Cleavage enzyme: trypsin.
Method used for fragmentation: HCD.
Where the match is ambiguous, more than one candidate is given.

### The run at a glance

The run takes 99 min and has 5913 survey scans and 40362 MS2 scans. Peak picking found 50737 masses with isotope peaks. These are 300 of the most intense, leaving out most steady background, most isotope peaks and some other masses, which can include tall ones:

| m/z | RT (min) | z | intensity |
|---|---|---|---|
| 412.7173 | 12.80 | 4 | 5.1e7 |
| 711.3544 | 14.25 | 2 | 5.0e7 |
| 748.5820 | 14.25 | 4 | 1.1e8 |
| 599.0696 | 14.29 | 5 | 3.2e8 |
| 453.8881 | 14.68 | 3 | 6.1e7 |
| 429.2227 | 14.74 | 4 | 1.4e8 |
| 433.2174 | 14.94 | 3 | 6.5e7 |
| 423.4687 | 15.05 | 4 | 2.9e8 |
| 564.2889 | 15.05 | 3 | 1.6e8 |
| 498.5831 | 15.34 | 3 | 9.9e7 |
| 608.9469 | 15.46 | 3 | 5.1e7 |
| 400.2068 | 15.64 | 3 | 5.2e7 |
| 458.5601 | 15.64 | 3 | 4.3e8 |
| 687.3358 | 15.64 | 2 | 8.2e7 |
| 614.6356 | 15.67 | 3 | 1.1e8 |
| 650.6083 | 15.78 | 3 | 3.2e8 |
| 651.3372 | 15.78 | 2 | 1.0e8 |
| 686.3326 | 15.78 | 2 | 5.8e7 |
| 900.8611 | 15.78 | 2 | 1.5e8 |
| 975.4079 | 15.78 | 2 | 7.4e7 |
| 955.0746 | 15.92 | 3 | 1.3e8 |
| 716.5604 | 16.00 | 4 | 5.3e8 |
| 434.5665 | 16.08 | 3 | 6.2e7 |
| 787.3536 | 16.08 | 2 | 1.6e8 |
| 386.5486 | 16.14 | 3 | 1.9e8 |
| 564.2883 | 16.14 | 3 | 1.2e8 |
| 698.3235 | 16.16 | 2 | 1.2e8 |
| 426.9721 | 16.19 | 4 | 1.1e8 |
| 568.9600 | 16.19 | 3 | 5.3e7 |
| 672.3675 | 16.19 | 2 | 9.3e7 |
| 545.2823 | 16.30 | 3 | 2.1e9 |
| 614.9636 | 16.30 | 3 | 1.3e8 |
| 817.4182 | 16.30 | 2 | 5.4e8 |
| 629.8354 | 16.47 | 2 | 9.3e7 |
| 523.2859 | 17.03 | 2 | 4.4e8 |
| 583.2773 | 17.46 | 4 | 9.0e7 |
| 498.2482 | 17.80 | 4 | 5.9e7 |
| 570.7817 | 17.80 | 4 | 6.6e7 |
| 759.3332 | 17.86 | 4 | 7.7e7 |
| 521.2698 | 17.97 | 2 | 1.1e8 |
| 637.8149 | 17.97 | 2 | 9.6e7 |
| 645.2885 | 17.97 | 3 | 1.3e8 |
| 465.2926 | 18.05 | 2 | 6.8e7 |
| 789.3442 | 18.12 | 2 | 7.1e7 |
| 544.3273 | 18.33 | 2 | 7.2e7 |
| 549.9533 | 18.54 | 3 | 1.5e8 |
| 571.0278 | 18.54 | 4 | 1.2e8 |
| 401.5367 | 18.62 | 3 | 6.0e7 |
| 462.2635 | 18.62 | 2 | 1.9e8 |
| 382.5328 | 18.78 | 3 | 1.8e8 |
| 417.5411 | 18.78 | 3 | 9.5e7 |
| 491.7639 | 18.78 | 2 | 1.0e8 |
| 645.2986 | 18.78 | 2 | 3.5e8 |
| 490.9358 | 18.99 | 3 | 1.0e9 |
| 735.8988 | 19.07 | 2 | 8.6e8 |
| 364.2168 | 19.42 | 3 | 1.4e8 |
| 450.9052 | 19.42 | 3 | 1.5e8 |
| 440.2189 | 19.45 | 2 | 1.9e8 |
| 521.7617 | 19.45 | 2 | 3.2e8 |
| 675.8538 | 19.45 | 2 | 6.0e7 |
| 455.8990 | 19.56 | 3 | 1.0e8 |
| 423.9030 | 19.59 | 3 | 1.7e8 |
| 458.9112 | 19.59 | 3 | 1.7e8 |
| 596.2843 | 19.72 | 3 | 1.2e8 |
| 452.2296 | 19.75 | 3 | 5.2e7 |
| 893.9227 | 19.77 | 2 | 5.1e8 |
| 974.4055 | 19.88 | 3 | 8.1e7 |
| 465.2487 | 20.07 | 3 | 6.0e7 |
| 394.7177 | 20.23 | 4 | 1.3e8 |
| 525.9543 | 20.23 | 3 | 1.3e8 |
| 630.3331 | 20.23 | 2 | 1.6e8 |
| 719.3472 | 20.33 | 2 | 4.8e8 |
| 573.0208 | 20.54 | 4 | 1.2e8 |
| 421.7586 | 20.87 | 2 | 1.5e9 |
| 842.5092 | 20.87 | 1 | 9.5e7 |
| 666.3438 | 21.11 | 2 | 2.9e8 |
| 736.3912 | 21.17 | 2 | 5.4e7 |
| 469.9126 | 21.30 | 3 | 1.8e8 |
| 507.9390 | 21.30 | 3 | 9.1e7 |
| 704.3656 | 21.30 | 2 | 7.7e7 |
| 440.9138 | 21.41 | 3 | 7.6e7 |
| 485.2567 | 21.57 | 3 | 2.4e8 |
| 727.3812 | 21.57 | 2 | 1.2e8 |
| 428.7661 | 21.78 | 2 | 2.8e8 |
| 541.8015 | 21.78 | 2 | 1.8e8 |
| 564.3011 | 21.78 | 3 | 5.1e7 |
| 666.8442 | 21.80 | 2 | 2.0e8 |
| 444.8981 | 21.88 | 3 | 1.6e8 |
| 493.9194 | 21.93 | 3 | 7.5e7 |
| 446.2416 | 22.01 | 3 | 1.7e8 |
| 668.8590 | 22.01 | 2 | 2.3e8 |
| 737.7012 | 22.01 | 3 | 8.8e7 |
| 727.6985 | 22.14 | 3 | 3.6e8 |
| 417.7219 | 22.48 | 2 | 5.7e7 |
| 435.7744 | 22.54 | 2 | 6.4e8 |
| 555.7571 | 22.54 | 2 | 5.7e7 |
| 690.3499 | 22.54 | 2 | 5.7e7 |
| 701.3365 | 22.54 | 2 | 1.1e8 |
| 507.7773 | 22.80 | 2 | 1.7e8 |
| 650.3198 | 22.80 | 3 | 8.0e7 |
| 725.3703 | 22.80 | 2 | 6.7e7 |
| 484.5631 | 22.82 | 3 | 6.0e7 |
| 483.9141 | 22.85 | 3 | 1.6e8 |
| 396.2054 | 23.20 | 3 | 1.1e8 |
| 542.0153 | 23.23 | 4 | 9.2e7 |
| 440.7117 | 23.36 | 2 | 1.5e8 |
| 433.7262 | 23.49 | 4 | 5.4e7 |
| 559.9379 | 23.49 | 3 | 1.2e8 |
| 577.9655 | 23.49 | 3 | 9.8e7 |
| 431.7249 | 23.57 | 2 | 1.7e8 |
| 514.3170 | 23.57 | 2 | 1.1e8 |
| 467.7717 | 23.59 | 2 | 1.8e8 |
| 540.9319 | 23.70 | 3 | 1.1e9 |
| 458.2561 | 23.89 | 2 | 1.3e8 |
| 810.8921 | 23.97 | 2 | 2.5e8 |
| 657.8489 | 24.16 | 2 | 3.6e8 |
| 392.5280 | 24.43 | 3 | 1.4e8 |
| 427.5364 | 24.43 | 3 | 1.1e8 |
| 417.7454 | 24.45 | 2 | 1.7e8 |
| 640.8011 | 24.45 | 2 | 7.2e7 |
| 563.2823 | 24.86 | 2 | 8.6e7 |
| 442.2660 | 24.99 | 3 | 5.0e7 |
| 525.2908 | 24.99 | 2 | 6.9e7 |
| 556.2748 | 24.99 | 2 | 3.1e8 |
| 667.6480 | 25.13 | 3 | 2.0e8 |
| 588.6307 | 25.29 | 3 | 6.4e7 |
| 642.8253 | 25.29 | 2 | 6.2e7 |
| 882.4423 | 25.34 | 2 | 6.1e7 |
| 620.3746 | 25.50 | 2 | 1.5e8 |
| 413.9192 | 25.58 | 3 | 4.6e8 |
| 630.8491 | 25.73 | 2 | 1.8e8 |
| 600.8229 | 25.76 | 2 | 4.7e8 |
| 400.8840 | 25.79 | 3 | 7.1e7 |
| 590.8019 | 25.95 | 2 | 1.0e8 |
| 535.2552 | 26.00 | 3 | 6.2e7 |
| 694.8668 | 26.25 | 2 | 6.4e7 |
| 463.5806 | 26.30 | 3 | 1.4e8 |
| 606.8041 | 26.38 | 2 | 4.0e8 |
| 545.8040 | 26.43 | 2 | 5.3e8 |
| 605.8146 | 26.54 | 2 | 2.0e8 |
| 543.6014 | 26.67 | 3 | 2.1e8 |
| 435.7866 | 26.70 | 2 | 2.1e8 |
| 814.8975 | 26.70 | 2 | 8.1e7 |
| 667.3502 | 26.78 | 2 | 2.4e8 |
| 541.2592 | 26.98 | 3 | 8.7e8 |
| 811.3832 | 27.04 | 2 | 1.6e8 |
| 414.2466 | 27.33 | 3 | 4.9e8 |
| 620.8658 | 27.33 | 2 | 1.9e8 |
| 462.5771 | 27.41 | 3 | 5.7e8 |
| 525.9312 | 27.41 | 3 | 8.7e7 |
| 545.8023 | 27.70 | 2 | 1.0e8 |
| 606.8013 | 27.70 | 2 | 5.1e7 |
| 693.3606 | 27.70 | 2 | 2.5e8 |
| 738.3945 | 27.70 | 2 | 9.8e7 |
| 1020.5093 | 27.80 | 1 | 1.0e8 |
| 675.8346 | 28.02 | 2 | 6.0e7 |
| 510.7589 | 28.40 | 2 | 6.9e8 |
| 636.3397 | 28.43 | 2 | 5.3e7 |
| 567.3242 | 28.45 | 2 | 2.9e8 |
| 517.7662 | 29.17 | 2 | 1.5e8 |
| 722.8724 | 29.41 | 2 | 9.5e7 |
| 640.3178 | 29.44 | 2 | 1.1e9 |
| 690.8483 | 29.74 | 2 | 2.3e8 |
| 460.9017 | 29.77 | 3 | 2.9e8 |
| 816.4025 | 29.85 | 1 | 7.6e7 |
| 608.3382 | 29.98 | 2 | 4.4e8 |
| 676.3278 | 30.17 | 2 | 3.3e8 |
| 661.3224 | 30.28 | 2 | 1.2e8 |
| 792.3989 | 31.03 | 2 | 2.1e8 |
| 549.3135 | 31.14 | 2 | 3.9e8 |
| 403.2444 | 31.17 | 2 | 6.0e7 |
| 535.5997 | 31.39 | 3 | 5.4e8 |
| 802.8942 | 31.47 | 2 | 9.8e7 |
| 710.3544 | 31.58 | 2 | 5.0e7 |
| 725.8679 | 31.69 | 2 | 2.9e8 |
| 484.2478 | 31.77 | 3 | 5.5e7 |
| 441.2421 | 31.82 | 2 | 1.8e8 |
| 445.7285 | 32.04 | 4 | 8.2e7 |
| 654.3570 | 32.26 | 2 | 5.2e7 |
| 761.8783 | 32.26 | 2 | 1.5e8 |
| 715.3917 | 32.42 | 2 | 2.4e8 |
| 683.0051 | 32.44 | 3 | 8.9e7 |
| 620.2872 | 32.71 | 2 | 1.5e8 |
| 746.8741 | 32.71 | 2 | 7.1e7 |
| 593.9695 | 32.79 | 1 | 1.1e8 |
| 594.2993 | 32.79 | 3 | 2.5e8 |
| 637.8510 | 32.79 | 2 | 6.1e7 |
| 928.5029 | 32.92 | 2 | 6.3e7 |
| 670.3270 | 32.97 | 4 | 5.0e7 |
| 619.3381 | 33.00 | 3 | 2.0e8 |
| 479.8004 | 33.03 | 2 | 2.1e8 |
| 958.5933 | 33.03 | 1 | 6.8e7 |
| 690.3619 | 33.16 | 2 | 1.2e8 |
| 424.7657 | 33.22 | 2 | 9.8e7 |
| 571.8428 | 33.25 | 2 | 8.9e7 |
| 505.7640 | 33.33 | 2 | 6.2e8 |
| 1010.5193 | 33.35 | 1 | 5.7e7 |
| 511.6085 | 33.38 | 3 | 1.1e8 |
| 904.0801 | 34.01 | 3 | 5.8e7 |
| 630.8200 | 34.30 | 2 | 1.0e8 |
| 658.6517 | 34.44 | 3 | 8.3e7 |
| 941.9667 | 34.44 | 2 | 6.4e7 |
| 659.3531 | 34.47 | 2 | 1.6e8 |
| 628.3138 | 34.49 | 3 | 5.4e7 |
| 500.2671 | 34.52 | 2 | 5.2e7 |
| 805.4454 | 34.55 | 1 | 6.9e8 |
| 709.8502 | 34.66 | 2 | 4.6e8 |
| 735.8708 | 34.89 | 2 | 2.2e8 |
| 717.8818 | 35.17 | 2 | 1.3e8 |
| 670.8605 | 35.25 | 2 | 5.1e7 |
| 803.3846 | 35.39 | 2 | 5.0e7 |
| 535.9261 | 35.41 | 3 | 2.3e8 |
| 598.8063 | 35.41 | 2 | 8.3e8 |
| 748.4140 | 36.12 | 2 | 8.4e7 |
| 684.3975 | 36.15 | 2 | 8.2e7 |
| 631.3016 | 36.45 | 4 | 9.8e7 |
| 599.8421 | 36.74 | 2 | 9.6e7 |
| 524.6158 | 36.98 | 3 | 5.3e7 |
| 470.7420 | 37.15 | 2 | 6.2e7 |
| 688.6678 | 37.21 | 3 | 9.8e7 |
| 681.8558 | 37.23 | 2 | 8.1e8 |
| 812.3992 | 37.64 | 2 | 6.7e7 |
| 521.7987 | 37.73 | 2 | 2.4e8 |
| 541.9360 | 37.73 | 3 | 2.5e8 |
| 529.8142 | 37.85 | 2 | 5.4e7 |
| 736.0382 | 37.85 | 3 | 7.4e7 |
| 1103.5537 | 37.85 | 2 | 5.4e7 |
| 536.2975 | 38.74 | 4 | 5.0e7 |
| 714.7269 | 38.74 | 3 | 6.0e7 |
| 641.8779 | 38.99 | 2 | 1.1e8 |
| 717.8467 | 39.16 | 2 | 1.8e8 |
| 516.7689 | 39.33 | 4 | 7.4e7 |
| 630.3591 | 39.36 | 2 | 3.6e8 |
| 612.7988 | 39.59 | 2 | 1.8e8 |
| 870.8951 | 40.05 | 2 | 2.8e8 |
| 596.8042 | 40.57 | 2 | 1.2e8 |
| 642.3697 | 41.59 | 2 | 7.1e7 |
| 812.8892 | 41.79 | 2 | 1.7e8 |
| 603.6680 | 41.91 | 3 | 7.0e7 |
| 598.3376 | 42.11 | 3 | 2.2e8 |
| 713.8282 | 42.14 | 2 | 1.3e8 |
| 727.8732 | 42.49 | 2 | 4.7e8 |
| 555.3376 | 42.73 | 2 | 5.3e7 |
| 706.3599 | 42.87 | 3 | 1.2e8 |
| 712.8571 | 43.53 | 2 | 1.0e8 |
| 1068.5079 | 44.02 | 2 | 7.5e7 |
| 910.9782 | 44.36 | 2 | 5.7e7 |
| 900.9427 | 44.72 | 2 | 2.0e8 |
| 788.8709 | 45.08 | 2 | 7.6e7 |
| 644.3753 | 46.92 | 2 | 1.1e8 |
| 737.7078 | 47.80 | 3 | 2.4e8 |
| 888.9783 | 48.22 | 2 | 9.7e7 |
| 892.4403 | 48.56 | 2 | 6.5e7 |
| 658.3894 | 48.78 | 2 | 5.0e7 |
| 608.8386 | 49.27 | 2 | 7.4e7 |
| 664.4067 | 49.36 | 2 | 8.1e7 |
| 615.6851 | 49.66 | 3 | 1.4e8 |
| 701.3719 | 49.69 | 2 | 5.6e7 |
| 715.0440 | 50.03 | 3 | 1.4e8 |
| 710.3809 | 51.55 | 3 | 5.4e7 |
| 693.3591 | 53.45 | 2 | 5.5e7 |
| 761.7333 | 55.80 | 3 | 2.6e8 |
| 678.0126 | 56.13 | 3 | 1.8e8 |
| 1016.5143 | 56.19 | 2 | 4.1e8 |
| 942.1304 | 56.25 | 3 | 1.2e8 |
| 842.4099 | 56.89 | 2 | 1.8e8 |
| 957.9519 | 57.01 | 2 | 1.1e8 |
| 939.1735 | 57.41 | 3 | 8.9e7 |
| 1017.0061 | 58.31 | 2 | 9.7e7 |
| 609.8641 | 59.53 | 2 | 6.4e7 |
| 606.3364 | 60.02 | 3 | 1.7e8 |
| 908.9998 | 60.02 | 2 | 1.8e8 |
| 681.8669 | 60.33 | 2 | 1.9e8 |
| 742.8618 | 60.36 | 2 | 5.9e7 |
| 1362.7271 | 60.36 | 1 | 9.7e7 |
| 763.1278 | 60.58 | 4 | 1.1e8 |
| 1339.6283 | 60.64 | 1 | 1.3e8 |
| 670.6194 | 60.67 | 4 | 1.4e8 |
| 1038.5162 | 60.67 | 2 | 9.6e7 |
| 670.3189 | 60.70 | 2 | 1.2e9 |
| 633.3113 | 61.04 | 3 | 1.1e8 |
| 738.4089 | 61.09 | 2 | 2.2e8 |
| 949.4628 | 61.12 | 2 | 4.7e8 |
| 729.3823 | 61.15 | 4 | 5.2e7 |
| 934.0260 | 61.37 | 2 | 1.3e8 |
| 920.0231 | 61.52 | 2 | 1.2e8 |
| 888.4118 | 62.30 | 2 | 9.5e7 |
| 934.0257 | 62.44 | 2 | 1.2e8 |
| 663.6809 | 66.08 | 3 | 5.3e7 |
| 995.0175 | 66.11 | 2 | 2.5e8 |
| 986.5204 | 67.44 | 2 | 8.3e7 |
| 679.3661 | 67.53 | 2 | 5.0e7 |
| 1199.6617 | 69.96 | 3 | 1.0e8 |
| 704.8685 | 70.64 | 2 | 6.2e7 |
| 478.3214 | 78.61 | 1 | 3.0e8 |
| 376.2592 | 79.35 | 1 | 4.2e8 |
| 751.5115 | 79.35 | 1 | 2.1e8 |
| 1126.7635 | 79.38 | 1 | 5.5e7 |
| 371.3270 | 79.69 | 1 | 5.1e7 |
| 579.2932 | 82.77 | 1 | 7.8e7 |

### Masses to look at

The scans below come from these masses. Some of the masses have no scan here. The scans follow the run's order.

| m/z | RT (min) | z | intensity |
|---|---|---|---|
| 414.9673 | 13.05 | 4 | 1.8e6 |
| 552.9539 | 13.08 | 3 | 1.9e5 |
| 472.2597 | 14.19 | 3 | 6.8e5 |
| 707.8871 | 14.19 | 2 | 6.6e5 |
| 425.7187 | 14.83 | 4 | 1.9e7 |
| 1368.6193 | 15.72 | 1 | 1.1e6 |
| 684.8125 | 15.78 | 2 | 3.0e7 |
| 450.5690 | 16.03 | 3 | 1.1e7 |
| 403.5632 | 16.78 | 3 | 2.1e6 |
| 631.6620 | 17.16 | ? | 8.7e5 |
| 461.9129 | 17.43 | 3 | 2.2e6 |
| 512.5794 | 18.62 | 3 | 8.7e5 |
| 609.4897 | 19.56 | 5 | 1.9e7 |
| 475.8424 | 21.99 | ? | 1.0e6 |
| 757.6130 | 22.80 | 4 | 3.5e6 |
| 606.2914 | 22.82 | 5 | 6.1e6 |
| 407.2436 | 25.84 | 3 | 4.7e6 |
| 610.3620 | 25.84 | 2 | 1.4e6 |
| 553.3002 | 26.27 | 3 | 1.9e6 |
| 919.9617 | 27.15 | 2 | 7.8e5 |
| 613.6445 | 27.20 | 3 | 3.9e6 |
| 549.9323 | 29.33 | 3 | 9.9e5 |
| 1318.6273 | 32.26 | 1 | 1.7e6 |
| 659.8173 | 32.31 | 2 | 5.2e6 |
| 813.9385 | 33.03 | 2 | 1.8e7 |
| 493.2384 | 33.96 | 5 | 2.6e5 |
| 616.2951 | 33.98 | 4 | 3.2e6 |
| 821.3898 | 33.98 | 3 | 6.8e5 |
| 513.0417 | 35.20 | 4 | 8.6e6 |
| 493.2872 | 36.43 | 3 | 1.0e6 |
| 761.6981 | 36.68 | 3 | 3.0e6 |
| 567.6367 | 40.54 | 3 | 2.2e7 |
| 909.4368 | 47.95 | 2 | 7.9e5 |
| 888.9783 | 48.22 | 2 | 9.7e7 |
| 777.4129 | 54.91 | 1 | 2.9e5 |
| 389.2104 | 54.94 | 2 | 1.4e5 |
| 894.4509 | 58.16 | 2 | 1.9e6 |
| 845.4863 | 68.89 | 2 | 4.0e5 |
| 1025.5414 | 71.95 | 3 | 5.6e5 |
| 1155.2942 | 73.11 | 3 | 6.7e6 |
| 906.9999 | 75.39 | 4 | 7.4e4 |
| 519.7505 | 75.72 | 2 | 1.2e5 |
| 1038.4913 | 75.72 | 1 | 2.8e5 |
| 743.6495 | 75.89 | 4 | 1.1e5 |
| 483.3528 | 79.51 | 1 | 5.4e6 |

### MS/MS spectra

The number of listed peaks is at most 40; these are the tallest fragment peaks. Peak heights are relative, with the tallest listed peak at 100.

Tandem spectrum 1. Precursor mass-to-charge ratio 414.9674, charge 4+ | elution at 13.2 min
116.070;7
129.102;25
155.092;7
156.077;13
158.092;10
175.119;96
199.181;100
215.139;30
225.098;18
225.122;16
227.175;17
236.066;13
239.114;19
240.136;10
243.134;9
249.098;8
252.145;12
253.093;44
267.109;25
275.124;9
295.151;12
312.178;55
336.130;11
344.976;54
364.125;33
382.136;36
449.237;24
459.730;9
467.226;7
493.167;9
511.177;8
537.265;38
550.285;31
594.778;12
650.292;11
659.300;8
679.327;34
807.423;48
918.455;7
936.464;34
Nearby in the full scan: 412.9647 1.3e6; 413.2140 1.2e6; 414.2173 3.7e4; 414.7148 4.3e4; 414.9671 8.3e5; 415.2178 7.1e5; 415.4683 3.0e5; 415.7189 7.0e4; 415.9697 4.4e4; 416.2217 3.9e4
Ranking: {"ILLEDHEKETHHR": "99%"}
Matched peaks: 158.092 y(1)-17; 175.119 y(1); 199.181 a(2); 215.139 internal LE-28; 225.098 internal DH-28; 225.122 y(3)^2+; 227.175 b(2); 239.114 internal TH; 243.134 internal LE; 249.098 internal HE-18; 253.093 internal DH; 267.109 internal HE; 275.124 internal HH; 295.151 y(2)-17; 312.178 y(2); 364.125 internal EDH-18; 382.136 internal EDH; 449.237 y(3); 459.730 y(7)-18^2+; 511.177 internal EDHE; 537.265 y(8)^2+; 550.285 y(4); 594.778 y(9)^2+; 650.292 y(10)-18^2+; 659.300 y(10)^2+; 679.327 y(5); 807.423 y(6); 918.455 y(7)-18; 936.464 y(7)

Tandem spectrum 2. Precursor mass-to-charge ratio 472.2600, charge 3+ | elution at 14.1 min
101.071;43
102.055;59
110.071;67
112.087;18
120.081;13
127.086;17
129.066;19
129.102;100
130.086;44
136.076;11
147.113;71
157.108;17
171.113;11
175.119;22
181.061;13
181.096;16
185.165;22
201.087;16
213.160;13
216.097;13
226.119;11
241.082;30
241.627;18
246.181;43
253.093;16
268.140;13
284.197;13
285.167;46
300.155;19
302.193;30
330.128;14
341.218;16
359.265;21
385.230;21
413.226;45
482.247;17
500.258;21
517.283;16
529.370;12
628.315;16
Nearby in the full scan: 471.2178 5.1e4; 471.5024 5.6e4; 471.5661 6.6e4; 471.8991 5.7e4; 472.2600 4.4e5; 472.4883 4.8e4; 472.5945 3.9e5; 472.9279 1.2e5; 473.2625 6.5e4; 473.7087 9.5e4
Ranking: {"RQQSQEEAVIVK": "99%"}
Matched peaks: 101.071 imm. Q; 102.055 imm. E; 112.087 imm. R-17; 129.102 y(1)-18; 130.086 y(1)-17; 147.113 y(1); 241.627 b(4)-18^2+; 246.181 y(2); 268.140 b(2)-17; 284.197 internal AVI; 285.167 b(2); 300.155 internal EAV; 330.128 internal EEA; 359.265 y(3); 385.230 a(3); 413.226 b(3); 482.247 b(4)-18; 500.258 b(4); 529.370 y(5); 628.315 b(5)

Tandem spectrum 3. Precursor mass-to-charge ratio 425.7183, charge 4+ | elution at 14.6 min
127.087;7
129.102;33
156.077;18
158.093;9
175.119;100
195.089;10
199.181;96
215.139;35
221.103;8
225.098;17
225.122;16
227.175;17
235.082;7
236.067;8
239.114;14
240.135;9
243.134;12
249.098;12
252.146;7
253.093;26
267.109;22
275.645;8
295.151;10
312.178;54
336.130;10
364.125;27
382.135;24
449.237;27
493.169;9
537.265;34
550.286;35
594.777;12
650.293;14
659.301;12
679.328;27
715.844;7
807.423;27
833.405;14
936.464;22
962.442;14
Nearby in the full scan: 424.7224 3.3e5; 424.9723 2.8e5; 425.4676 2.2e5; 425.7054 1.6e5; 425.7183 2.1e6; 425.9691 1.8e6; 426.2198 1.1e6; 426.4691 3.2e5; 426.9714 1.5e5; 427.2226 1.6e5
Ranking: unidentified

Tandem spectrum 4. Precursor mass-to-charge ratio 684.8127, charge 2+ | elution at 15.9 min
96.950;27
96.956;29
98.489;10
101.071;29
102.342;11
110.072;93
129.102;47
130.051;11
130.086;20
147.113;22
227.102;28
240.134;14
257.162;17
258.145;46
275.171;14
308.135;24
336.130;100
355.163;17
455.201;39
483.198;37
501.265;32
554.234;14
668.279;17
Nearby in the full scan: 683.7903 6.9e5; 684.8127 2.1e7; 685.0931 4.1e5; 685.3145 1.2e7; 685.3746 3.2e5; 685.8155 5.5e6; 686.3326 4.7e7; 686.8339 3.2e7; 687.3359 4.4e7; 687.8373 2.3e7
Ranking: {"(pyro)-QSHFANAEPEQK": "99%"}
Matched peaks: 101.071 imm. Q; 110.072 imm. H; 129.102 y(1)-18; 130.086 y(1)-17; 147.113 y(1); 227.102 internal EP; 257.162 y(2)-18; 258.145 y(2)-17; 275.171 y(2); 308.135 a(3); 336.130 b(3); 355.163 internal PEQ; 455.201 a(4); 483.198 b(4); 501.265 y(4); 554.234 b(5); 668.279 b(6)

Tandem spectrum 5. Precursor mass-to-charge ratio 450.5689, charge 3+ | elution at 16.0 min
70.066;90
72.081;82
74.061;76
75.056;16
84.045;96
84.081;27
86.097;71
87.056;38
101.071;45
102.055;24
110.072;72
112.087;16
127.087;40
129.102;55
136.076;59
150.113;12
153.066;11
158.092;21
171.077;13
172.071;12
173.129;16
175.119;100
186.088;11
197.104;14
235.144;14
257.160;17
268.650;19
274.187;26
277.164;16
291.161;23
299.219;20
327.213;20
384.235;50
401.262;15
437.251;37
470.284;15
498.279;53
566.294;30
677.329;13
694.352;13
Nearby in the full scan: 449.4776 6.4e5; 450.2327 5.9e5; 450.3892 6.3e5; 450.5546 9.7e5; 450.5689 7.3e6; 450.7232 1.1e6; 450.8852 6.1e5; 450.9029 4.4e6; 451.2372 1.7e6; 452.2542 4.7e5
Ranking: {"RGIGNTGQEYVR": "99%"}
Matched peaks: 72.081 imm. V; 74.061 imm. T; 84.045 imm. E-18; 86.097 imm. L/I; 87.056 imm. N; 101.071 imm. Q; 102.055 imm. E; 112.087 imm. R-17; 136.076 imm. Y; 158.092 y(1)-17; 172.071 internal GN; 175.119 y(1); 186.088 internal GQ; 197.104 b(2)-17; 257.160 y(2)-17; 274.187 y(2); 291.161 b(6)-18^2+; 299.219 a(3); 327.213 b(3); 384.235 b(4); 437.251 y(3); 470.284 a(5); 498.279 b(5); 566.294 y(4); 677.329 y(5)-17; 694.352 y(5)

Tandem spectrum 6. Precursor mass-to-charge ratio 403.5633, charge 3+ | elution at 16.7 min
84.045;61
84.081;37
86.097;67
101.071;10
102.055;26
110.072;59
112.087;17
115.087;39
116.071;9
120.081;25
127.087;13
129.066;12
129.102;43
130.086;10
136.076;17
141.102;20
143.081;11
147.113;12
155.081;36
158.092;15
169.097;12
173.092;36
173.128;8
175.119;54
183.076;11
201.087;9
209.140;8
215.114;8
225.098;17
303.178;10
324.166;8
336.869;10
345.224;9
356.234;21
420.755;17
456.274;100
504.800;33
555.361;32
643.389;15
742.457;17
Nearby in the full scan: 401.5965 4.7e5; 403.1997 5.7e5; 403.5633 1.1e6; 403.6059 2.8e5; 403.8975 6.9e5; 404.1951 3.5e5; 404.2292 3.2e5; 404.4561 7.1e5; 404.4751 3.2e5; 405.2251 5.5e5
Ranking: {"EAPAERPILGR": "99%"}
Matched peaks: 84.045 imm. E-18; 86.097 imm. L/I; 102.055 a(1); 112.087 imm. R-17; 141.102 internal AP-28; 158.092 y(1)-17; 169.097 internal AP; 173.092 a(2); 175.119 y(1); 183.076 b(2)-18; 201.087 b(2); 215.114 y(2)-17; 336.869 y(9)^3+; 345.224 y(3); 356.234 y(6)^2+; 420.755 y(7)^2+; 456.274 y(8)^2+; 504.800 y(9)^2+; 555.361 y(5)

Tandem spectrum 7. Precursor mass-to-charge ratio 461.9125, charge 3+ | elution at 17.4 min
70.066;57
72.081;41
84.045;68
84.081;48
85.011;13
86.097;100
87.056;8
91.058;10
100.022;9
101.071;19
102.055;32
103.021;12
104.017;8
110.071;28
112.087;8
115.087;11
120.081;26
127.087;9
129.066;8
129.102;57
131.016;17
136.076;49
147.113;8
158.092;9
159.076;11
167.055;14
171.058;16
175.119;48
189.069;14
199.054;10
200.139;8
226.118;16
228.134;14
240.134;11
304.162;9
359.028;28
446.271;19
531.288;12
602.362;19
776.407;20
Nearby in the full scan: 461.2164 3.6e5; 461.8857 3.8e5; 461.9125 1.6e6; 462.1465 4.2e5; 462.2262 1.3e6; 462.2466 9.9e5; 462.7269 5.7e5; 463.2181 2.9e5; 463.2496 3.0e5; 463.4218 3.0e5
Ranking: {"KEPQQELNIER": "90%"}
Matched peaks: 70.066 imm. P; 84.045 imm. E-18; 84.081 imm. K-17; 86.097 imm. L/I; 87.056 imm. N; 101.071 imm. Q; 102.055 imm. E; 112.087 imm. R-17; 158.092 y(1)-17; 175.119 y(1); 240.134 b(2)-18; 304.162 y(2); 531.288 y(4)

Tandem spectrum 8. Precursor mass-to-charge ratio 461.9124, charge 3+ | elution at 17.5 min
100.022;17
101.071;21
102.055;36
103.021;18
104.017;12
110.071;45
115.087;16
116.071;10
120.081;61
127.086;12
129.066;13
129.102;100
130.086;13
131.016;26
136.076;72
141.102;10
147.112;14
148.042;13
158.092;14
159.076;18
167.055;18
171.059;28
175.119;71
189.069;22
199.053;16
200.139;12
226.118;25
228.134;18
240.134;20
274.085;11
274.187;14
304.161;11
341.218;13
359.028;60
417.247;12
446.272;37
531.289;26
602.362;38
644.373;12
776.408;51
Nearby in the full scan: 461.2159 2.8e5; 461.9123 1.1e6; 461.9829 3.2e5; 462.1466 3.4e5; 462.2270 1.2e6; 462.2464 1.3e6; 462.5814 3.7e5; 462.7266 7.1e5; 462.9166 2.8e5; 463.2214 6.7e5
Same precursor as scan 7 and at about the same time. Recurring here: scan 7's y(1), y(2) and y(4).
Ranking: {"KEPQQELNIER": "99%"}
Matched peaks: 101.071 imm. Q; 102.055 imm. E; 158.092 y(1)-17; 175.119 y(1); 240.134 b(2)-18; 304.161 y(2); 417.247 y(3); 531.289 y(4); 644.373 y(5)

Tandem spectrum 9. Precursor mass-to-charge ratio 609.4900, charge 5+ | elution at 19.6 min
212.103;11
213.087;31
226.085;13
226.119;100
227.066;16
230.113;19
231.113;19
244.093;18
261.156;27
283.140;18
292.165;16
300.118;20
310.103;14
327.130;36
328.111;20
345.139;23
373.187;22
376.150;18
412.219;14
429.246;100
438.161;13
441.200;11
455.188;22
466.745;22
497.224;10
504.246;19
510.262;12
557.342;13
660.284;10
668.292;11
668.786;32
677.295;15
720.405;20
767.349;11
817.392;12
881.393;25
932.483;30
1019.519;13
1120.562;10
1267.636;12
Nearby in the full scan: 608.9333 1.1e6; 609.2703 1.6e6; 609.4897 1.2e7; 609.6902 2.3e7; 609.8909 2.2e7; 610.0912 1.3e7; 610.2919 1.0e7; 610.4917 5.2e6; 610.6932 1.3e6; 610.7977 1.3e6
Ranking: {"QDTQPGKEHAM(ox)NPTPQFTSPDYKPANK": "85%"}
Matched peaks: 212.103 internal NP; 213.087 internal PD; 226.085 b(2)-18; 226.119 internal QP; 227.066 b(2)-17; 230.113 internal TQ; 244.093 b(2); 261.156 y(2); 283.140 internal QPG; 292.165 internal YK; 300.118 internal SPD; 327.130 b(3)-18; 328.111 b(3)-17; 345.139 b(3); 373.187 internal PQF; 376.150 internal PDY; 412.219 y(4)-17; 429.246 y(4); 455.188 b(4)-18; 466.745 y(8)^2+; 504.246 internal PDYK; 510.262 y(9)^2+; 557.342 y(5); 668.292 b(12)-18^2+; 668.786 b(12)-17^2+; 677.295 b(12)^2+; 720.405 y(6); 767.349 b(14)-18^2+; 932.483 y(8); 1019.519 y(9); 1120.562 y(10); 1267.636 y(11)

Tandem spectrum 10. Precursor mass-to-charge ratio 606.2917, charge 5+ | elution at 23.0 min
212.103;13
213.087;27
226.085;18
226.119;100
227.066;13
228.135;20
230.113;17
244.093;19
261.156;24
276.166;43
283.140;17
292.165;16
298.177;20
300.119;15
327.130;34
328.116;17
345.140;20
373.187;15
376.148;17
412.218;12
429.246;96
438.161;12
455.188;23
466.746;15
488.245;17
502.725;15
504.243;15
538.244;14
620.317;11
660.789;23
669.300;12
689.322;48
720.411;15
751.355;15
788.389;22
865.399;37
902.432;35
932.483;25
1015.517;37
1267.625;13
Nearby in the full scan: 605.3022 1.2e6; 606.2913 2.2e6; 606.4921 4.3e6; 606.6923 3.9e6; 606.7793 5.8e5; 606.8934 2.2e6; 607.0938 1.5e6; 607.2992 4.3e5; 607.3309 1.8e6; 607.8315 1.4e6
Relative to scan 9, the neutral mass is about 15.99 Da lighter. Recurring here: that scan's b(2), b(3), y(2), y(4), y(6), y(8), y(8)^2+ and y(11). Moved by the same mass, divided by the ion's charge: scan 9's b(12)^2+ to 669.300.
Ranking: {"QDTQPGKEHAMNPTPQFTSPDYKPANK": "90%"}
Matched peaks: 212.103 internal NP; 213.087 internal PD; 226.085 b(2)-18; 226.119 internal QP; 227.066 b(2)-17; 230.113 internal TQ; 244.093 b(2); 261.156 y(2); 283.140 internal QPG; 292.165 internal YK; 300.119 internal SPD; 327.130 b(3)-18; 328.116 b(3)-17; 345.140 b(3); 373.187 internal PQF; 376.148 internal PDY; 412.218 y(4)-17; 429.246 y(4); 455.188 b(4)-18; 466.746 y(8)^2+; 502.725 b(9)-17^2+; 504.243 internal PDYK; 538.244 b(10)-17^2+; 620.317 internal PGKEHA; 660.789 b(12)-17^2+; 669.300 b(12)^2+; 720.411 y(6); 788.389 y(14)-18^2+; 932.483 y(8); 1267.625 y(11)

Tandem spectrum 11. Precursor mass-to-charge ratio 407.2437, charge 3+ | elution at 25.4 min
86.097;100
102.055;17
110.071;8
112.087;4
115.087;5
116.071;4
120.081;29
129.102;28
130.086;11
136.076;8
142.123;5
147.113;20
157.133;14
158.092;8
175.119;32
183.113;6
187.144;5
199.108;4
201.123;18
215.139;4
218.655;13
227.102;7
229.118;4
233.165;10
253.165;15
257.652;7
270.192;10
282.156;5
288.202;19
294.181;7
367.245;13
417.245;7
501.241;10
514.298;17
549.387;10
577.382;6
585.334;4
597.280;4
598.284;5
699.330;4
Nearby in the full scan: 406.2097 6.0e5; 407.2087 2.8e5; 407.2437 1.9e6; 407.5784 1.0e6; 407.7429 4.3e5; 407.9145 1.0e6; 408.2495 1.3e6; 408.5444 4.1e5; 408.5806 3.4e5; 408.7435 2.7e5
Ranking: {"IRPPLEPEIR": "99%"}
Matched peaks: 86.097 imm. L/I; 102.055 imm. E; 112.087 imm. R-17; 158.092 y(1)-17; 175.119 y(1); 199.108 internal EP-28; 227.102 internal EP; 253.165 b(2)-17; 257.652 y(4)^2+; 270.192 b(2); 288.202 y(2); 367.245 b(3); 417.245 y(3); 514.298 y(4); 549.387 a(5); 577.382 b(5)

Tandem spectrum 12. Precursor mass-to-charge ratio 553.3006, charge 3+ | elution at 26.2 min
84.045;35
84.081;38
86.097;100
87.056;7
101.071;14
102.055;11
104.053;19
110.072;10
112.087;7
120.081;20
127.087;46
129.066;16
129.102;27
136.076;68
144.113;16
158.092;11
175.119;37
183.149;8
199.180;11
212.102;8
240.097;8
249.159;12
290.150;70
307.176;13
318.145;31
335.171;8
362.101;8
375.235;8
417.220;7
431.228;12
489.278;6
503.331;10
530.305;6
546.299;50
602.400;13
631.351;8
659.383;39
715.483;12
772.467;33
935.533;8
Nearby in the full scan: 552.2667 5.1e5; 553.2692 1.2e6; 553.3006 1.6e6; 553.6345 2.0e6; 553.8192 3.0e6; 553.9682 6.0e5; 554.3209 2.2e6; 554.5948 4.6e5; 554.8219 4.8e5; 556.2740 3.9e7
Ranking: {"QQSQEENVIVKLSR": "90%"}
Matched peaks: 84.045 imm. E-18; 84.081 imm. K-17; 86.097 imm. L/I; 87.056 imm. N; 101.071 a(1); 102.055 imm. E; 112.087 imm. R-17; 158.092 y(1)-17; 175.119 y(1); 240.097 b(2)-17; 375.235 y(3); 503.331 y(4); 602.400 y(5); 715.483 y(6)

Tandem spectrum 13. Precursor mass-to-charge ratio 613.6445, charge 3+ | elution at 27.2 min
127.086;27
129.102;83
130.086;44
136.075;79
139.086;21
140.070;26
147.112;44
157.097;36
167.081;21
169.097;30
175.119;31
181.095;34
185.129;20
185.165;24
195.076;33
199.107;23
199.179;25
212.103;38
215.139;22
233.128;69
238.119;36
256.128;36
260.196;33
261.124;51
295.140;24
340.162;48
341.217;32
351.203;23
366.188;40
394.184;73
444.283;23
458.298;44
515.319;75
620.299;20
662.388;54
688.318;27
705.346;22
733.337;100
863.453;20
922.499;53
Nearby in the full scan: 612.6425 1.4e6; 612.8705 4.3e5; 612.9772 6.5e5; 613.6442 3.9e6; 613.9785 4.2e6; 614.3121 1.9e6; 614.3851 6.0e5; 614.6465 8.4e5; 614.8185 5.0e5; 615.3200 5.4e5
Ranking: {"GQAHPAGNPSPYFGPTLK": "90%"}
Matched peaks: 129.102 y(1)-18; 130.086 y(1)-17; 136.075 imm. Y; 147.112 y(1); 238.119 internal GPT-18; 256.128 internal GPT; 260.196 y(2); 340.162 internal PAGN; 366.188 a(4); 394.184 b(4); 458.298 y(4); 515.319 y(5); 662.388 y(6); 705.346 a(8); 733.337 b(8); 922.499 y(8)

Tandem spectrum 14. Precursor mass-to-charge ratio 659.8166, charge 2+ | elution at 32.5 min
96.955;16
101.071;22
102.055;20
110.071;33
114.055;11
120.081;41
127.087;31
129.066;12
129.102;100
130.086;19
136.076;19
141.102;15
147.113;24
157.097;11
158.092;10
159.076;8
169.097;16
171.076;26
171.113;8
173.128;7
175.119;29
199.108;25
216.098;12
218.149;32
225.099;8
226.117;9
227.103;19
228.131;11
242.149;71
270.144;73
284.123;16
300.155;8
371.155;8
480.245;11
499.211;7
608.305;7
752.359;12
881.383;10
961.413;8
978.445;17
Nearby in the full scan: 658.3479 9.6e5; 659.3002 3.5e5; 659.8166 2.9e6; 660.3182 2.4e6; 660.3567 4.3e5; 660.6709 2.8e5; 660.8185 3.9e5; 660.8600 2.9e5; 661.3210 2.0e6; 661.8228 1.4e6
Ranking: {"(ac)-AGVAPEGSQFDAK": "99%"}
Matched peaks: 101.071 imm. Q; 102.055 imm. E; 114.055 b(1); 120.081 imm. F; 129.102 y(1)-18; 130.086 y(1)-17; 141.102 internal AP-28; 147.113 y(1); 157.097 internal GV; 169.097 internal AP; 171.076 b(2); 171.113 internal VA; 199.108 internal PE-28; 216.098 internal SQ; 218.149 y(2); 227.103 internal PE; 242.149 a(3); 270.144 b(3); 284.123 internal PEG; 371.155 internal PEGS; 480.245 y(4); 499.211 internal PEGSQ; 608.305 y(5); 752.359 y(7); 961.413 y(9)-17; 978.445 y(9)

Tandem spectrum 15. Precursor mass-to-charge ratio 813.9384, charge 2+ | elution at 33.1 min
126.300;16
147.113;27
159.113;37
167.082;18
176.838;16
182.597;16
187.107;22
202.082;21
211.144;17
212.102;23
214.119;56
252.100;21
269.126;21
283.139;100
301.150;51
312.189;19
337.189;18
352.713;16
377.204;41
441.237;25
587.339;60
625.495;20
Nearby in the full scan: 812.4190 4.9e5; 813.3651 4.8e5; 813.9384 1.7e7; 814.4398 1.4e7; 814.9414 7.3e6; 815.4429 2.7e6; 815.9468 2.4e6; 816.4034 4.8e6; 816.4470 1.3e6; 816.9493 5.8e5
Ranking: {"VNSVSPNGLATPLTEK": "85%"}
Matched peaks: 147.113 y(1); 159.113 internal SV-28; 187.107 internal SV; 202.082 internal NS; 211.144 internal PL; 212.102 internal PN; 214.119 b(2); 269.126 internal PNG; 283.139 b(3)-18; 301.150 b(3); 312.189 internal TPL; 377.204 y(3); 441.237 internal PLTE; 587.339 y(5)

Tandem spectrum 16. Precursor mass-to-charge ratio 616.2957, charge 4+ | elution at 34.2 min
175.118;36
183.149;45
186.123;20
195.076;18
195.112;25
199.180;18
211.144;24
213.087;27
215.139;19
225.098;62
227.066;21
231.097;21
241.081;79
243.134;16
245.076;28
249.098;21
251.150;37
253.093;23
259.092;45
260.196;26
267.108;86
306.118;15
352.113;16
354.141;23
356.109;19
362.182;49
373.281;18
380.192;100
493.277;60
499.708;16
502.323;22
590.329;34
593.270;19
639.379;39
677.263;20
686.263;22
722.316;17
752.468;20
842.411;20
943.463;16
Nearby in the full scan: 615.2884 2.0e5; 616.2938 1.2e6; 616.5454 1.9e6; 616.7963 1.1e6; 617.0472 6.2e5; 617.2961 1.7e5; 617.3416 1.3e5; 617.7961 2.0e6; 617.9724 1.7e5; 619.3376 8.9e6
Ranking: {"HSEKEEEEEEDEPLIHEIIK": "90%"}
Matched peaks: 225.098 b(2); 260.196 y(2); 354.141 b(3); 362.182 internal IHE-18; 373.281 y(3); 380.192 internal IHE; 493.277 internal LIHE; 499.708 b(8)^2+; 502.323 y(4); 590.329 internal PLIHE; 593.270 b(5)-18; 639.379 y(5); 677.263 b(11)-18^2+; 686.263 b(11)^2+; 722.316 b(6)-18; 752.468 y(6)

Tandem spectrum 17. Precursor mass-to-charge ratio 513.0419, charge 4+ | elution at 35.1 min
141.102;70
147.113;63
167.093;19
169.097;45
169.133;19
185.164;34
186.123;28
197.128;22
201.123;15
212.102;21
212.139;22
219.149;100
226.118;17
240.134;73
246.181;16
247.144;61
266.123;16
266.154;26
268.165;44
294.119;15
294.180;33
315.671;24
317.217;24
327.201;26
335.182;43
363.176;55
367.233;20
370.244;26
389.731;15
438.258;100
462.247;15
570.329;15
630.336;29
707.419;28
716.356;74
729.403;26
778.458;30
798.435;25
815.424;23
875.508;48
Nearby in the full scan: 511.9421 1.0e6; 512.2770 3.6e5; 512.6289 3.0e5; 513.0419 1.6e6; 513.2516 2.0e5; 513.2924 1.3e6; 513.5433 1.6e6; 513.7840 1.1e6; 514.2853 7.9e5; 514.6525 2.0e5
Ranking: {"(cam)-AKLSSGDVFVIPAGHPVAVK": "30%", "AK(cam)LSSGDVFVIPAGHPVAVK": "5%"}
Matched peaks under the best match: 147.113 y(1); 226.118 internal PAG; 240.134 b(2)-17; 246.181 y(2); 266.123 internal AGH; 268.165 internal PVA; 317.217 y(3); 363.176 internal PAGH; 367.233 internal PVAV; 370.244 b(3); 389.731 y(8)^2+; 438.258 y(9)^2+; 707.419 y(7); 716.356 b(7); 778.458 y(8); 815.424 b(8); 875.508 y(9)

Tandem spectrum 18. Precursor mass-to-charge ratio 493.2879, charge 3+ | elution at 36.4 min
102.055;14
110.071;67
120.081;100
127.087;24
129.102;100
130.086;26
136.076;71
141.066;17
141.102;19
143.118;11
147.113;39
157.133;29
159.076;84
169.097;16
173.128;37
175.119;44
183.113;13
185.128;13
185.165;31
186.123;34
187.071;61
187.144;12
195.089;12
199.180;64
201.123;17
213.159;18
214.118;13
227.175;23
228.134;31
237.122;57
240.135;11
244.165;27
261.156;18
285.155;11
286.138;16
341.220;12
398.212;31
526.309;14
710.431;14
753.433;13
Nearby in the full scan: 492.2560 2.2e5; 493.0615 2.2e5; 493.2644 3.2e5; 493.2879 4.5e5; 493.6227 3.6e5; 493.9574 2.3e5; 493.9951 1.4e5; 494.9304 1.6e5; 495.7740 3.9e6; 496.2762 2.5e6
Ranking: unknown

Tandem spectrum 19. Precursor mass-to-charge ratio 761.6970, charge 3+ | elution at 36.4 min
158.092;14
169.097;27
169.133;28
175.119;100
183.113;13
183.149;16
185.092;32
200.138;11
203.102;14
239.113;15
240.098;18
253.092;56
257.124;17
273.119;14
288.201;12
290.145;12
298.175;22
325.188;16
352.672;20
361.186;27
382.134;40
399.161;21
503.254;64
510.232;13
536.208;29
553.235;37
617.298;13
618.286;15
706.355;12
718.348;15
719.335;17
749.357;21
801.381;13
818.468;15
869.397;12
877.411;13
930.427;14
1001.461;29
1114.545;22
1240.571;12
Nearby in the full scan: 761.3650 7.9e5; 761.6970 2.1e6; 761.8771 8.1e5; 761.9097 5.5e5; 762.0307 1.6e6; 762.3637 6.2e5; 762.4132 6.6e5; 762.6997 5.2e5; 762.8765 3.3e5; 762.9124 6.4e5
Ranking: {"DHDK(cam)PVQEVIAEM(ox)TNGGVDR": "25%", "DHD(cam)KPVQEVIAEM(ox)TNGGVDR": "5%", "(cam)-DHDKPVQEVIAEM(ox)TNGGVDR": "5%"}
Matched peaks under the best match: 158.092 y(1)-17; 175.119 y(1); 253.092 b(2); 273.119 y(2)-17; 290.145 y(2); 325.188 internal PVQ; 503.254 y(5); 536.208 b(4)-17; 553.235 b(4); 617.298 y(6); 718.348 y(7); 749.357 b(6); 801.381 y(8)-64; 877.411 b(7); 930.427 y(9)-64; 1001.461 y(10)-64; 1114.545 y(11)-64

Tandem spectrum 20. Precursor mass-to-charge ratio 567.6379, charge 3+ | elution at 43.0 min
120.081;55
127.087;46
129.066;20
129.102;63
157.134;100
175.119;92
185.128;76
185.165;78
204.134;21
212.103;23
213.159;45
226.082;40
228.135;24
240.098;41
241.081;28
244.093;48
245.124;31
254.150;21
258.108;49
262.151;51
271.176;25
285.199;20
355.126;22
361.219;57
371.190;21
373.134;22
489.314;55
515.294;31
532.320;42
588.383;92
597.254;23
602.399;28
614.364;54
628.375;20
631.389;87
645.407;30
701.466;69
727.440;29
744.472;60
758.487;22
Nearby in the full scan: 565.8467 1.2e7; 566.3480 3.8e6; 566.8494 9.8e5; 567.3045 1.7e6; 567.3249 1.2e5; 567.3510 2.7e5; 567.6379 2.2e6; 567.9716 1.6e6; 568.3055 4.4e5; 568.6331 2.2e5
Ranking: {"QQSQEENVIVK(carb)LSR": "35%"}
Matched peaks: 175.119 y(1); 240.098 b(2)-17; 245.124 y(2)-17; 262.151 y(2); 628.375 y(5)-17; 645.407 y(5); 758.487 y(6)

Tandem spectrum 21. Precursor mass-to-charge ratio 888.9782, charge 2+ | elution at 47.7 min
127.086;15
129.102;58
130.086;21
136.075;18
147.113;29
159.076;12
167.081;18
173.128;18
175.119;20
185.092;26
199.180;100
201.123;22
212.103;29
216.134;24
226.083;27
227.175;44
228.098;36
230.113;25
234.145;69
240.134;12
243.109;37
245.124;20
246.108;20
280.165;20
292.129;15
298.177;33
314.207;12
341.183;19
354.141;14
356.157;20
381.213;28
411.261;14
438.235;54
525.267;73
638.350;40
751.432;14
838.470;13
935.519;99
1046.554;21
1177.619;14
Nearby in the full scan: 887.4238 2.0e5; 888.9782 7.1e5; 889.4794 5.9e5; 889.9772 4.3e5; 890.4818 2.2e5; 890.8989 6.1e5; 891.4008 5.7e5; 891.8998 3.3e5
Ranking: no confident match

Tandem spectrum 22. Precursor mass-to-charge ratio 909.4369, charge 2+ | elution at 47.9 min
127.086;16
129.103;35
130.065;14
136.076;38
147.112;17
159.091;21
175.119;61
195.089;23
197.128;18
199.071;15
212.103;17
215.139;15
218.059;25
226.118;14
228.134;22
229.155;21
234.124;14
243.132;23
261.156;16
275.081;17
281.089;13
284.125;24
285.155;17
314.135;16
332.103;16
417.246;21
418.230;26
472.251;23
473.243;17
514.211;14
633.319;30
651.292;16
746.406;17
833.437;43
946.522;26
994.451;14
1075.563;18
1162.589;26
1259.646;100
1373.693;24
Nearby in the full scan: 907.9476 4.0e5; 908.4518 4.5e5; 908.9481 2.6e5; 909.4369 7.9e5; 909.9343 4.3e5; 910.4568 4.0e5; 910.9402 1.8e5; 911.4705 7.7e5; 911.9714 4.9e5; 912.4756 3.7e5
Ranking: {"GGIGC(cam)NPSELSISELER": "99%"}
Matched peaks: 175.119 y(1); 212.103 internal NP; 215.139 internal EL-28; 218.059 internal GC(cam); 228.134 b(3); 243.132 internal EL; 275.081 internal C(cam)N; 285.155 b(4); 314.135 internal PSE; 332.103 internal GC(cam)N; 417.246 y(3); 633.319 y(5); 746.406 y(6); 833.437 y(7); 946.522 y(8); 1075.563 y(9); 1162.589 y(10); 1259.646 y(11); 1373.693 y(12)

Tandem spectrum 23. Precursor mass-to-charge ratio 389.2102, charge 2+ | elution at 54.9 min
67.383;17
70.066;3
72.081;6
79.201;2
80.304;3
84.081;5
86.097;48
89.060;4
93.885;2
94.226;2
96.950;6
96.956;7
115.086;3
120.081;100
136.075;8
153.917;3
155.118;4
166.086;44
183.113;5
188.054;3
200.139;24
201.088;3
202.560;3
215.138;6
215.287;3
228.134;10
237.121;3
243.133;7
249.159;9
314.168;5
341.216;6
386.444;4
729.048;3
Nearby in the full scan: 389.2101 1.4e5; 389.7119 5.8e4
Ranking: {"NILEAAF": "85%"}
Matched peaks: 86.097 imm. L/I; 120.081 imm. F; 166.086 y(1); 200.139 a(2); 201.088 internal EA; 215.138 internal LE-28; 228.134 b(2); 237.121 y(2); 243.133 internal LE; 314.168 internal LEA; 341.216 b(3)

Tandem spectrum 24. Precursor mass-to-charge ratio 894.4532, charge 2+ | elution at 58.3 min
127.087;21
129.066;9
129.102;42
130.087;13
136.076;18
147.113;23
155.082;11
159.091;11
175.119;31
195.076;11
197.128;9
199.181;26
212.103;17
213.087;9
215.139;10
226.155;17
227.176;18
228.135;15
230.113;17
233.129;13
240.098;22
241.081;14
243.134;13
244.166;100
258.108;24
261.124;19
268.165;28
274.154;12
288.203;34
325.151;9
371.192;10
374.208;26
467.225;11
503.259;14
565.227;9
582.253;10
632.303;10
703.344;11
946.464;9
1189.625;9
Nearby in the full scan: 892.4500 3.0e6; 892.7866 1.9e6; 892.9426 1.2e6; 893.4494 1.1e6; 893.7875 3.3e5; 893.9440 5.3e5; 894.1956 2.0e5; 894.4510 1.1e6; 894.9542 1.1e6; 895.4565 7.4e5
Ranking: {"QELNNPYLLASWDPK": "99%"}
Matched peaks: 129.102 y(1)-18; 130.087 y(1)-17; 136.076 imm. Y; 147.113 y(1); 159.091 imm. W; 199.181 internal LL-28; 212.103 internal NP; 213.087 internal DP; 215.139 internal EL-28; 226.155 y(2)-18; 227.176 internal LL; 228.135 internal LN; 230.113 a(2); 233.129 internal PY-28; 240.098 b(2)-18; 241.081 b(2)-17; 243.134 internal EL; 244.166 y(2); 258.108 b(2); 261.124 internal PY; 371.192 b(3); 374.208 internal PYL; 467.225 b(4)-18; 582.253 b(5)-17; 632.303 y(5); 703.344 y(6); 1189.625 y(10)

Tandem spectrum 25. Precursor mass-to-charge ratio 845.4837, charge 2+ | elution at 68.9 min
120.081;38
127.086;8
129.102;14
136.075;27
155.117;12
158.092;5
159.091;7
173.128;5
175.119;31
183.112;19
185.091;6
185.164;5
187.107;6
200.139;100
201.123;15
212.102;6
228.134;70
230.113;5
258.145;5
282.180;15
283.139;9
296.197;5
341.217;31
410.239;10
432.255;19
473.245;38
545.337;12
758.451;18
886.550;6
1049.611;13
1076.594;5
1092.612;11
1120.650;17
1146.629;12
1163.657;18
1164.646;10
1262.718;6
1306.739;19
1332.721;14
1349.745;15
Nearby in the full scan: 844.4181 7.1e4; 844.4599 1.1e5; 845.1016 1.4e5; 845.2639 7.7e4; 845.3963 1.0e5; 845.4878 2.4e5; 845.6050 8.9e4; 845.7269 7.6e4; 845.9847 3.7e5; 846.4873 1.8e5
Ranking: {"NLISVAYK(carb)NVIGSLR": "25%", "NLLSVAYK(carb)NVIGSLR": "25%"}
Matched peaks under the best match: 136.075 imm. Y; 158.092 y(1)-17; 173.128 internal IS-28; 175.119 y(1); 183.112 internal IS-18; 187.107 internal SV; 200.139 a(2); 201.123 internal IS; 228.134 b(2); 258.145 internal SVA; 341.217 b(3); 410.239 b(4)-18; 432.255 y(4); 545.337 y(5); 758.451 y(7); 1092.612 y(9); 1146.629 y(10)-17; 1163.657 y(10); 1262.718 y(11); 1332.721 y(12)-17; 1349.745 y(12)

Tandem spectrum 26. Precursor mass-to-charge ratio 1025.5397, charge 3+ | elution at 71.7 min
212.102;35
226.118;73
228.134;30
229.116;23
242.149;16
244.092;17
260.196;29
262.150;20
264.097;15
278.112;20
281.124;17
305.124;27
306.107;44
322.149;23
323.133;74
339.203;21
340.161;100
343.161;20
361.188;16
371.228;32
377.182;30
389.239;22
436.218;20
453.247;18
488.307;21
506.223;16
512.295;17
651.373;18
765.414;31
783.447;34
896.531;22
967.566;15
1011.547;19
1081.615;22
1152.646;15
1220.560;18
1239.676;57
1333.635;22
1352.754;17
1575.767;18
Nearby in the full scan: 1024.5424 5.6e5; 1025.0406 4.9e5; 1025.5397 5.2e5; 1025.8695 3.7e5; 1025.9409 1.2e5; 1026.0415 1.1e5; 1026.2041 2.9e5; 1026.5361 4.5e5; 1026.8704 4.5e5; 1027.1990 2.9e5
Ranking: {"NSIDAVSDRDFLLEFLSANAITAVHLSR": "90%"}
Matched peaks: 262.150 y(2); 512.295 y(4); 783.447 y(7); 896.531 y(8); 967.566 y(9); 1081.615 y(10); 1152.646 y(11); 1220.560 b(11); 1239.676 y(12); 1333.635 b(12); 1352.754 y(13); 1575.767 b(14)
Probable co-eluting peptide: NPQLQDLDIFVNYVEIK [z=2] - 212.102 b(2); 260.196 y(2); 340.161 b(3); 389.239 y(3); 453.247 b(4); 488.307 y(4); 651.373 y(5); 765.414 y(6); 1011.547 y(8)

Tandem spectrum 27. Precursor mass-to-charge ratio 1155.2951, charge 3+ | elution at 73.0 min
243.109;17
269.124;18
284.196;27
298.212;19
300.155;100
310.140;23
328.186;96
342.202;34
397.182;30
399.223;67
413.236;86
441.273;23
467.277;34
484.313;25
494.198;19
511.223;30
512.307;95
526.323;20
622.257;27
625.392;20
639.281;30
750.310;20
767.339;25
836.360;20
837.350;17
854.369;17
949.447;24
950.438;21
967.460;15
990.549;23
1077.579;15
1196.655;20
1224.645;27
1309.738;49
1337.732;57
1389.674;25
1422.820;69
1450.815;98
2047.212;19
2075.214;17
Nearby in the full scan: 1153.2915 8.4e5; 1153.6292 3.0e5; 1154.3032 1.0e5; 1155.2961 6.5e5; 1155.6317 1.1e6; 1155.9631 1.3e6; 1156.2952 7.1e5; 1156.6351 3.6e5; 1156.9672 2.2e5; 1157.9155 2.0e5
Ranking: {"VLDLAIPVNRPGQIQSFLLPGNQNQQSILSGF": "60%"}
Matched peaks: 269.124 internal PGN; 298.212 internal LAI; 300.155 internal DLA; 310.140 y(3); 328.186 b(3); 342.202 internal LDL; 397.182 internal PGNQ; 413.236 internal LDLA; 441.273 b(4); 484.313 a(5); 511.223 internal PGNQN; 512.307 b(5); 625.392 b(6); 639.281 internal PGNQNQ; 1389.674 y(13); 2047.212 a(19); 2075.214 b(19)

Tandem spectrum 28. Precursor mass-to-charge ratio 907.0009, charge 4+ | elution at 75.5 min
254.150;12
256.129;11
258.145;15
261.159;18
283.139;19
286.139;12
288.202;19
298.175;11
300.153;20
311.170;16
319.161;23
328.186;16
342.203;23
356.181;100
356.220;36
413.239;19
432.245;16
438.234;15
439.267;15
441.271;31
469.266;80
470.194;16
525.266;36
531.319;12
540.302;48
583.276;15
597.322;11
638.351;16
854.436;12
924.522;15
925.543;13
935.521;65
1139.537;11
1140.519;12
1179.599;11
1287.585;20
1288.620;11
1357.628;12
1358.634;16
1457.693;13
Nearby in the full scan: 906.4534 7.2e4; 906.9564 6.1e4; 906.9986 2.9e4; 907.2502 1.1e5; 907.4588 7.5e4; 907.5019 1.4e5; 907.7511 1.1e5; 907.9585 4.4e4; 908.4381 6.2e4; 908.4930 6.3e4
Ranking: {"(fo)-VLDLAIPVNKPGQLQSFLLSGTQNQPSLLSGFSK": "40%"}
Matched peaks: 258.145 internal LSG; 261.159 internal FL; 283.139 internal PGQ; 298.175 internal PSL; 300.153 internal DLA; 311.170 internal PVN; 328.186 a(3); 342.203 internal LDL; 356.181 b(3); 413.239 internal LDLA; 438.234 y(4); 439.267 internal PVNK; 441.271 a(4); 469.266 b(4); 525.266 y(5); 540.302 b(5); 638.351 y(6); 935.521 y(9)

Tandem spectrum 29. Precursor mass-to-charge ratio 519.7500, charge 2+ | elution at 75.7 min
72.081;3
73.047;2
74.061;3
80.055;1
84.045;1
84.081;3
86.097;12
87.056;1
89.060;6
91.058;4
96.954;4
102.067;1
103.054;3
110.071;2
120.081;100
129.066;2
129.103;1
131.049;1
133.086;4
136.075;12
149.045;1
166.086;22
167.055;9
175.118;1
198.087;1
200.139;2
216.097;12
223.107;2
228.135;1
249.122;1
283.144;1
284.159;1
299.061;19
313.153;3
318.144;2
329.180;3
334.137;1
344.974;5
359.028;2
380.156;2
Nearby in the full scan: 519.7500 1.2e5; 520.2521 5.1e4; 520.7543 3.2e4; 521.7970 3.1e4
Ranking: {"TNIFSYFF": "85%"}
Matched peaks: 74.061 a(1); 86.097 imm. L/I; 87.056 imm. N; 120.081 imm. F; 136.075 imm. Y; 166.086 y(1); 198.087 b(2)-18; 200.139 internal NI-28; 216.097 b(2); 228.135 internal NI; 313.153 y(2); 329.180 b(3)

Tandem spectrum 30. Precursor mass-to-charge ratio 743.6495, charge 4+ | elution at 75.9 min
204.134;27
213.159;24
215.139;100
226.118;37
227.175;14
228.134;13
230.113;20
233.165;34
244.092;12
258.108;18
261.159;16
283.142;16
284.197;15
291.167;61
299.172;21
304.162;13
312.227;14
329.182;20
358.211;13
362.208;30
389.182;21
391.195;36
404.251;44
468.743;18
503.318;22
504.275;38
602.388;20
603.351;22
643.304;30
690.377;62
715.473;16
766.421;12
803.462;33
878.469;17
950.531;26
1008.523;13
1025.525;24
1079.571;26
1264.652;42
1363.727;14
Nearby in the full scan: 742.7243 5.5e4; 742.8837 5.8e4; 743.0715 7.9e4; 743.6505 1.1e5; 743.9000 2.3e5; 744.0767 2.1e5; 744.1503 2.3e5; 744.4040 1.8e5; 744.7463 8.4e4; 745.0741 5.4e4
Ranking: {"SLQENAPTLAVVGVTGAVGQEFLSVLSER": "90%"}
Matched peaks: 228.134 internal GAV; 230.113 internal TGA; 283.142 internal NAP; 284.197 internal LAV; 304.162 y(2); 329.182 b(3); 391.195 y(3); 504.275 y(4); 603.351 y(5); 643.304 b(6); 690.377 y(6); 803.462 y(7); 950.531 y(8); 1025.525 b(10); 1079.571 y(9); 1264.652 y(11); 1363.727 y(12)

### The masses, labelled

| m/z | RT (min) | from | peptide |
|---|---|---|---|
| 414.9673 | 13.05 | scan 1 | ILLEDHEKETHHR |
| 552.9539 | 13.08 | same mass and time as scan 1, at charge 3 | ILLEDHEKETHHR |
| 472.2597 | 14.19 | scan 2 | RQQSQEEAVIVK |
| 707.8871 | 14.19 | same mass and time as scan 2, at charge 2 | RQQSQEEAVIVK |
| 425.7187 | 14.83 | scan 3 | unassigned |
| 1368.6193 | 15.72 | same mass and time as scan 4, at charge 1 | (pyro)-QSHFANAEPEQK |
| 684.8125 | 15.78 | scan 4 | (pyro)-QSHFANAEPEQK |
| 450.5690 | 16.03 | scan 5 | RGIGNTGQEYVR |
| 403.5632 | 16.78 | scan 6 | EAPAERPILGR |
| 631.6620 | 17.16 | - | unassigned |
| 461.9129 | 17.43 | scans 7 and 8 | KEPQQELNIER |
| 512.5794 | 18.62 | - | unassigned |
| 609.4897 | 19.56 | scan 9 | QDTQPGKEHAM(ox)NPTPQFTSPDYKPANK |
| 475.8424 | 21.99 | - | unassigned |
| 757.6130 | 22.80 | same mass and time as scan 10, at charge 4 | QDTQPGKEHAMNPTPQFTSPDYKPANK |
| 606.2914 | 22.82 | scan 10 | QDTQPGKEHAMNPTPQFTSPDYKPANK |
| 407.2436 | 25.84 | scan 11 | IRPPLEPEIR |
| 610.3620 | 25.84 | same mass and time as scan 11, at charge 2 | IRPPLEPEIR |
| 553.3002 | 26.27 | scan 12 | QQSQEENVIVKLSR |
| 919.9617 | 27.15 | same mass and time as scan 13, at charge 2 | GQAHPAGNPSPYFGPTLK |
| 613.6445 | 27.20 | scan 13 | GQAHPAGNPSPYFGPTLK |
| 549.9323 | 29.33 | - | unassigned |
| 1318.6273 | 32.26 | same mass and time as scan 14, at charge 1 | (ac)-AGVAPEGSQFDAK |
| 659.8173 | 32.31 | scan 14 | (ac)-AGVAPEGSQFDAK |
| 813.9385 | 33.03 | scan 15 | VNSVSPNGLATPLTEK |
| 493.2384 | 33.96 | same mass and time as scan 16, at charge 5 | HSEKEEEEEEDEPLIHEIIK |
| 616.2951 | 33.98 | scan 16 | HSEKEEEEEEDEPLIHEIIK |
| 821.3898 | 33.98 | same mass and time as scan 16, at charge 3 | HSEKEEEEEEDEPLIHEIIK |
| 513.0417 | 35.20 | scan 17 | (cam)-AKLSSGDVFVIPAGHPVAVK (only a guess) |
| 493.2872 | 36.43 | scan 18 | unassigned |
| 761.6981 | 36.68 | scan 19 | DHDK(cam)PVQEVIAEM(ox)TNGGVDR (only a guess) |
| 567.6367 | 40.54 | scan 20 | QQSQEENVIVK(carb)LSR (only a guess) |
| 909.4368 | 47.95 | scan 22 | GGIGC(cam)NPSELSISELER |
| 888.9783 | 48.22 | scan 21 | unassigned |
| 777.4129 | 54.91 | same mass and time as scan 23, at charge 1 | NILEAAF |
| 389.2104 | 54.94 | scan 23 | NILEAAF |
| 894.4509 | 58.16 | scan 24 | QELNNPYLLASWDPK |
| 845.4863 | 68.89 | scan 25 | NLISVAYK(carb)NVIGSLR (only a guess) |
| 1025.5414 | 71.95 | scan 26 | NSIDAVSDRDFLLEFLSANAITAVHLSR |
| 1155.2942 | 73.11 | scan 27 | VLDLAIPVNRPGQIQSFLLPGNQNQQSILSGF (uncertain) |
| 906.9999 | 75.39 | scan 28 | (fo)-VLDLAIPVNKPGQLQSFLLSGTQNQPSLLSGFSK (only a guess) |
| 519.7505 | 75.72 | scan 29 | TNIFSYFF |
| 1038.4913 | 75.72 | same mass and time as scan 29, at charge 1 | TNIFSYFF |
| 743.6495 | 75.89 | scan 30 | SLQENAPTLAVVGVTGAVGQEFLSVLSER |
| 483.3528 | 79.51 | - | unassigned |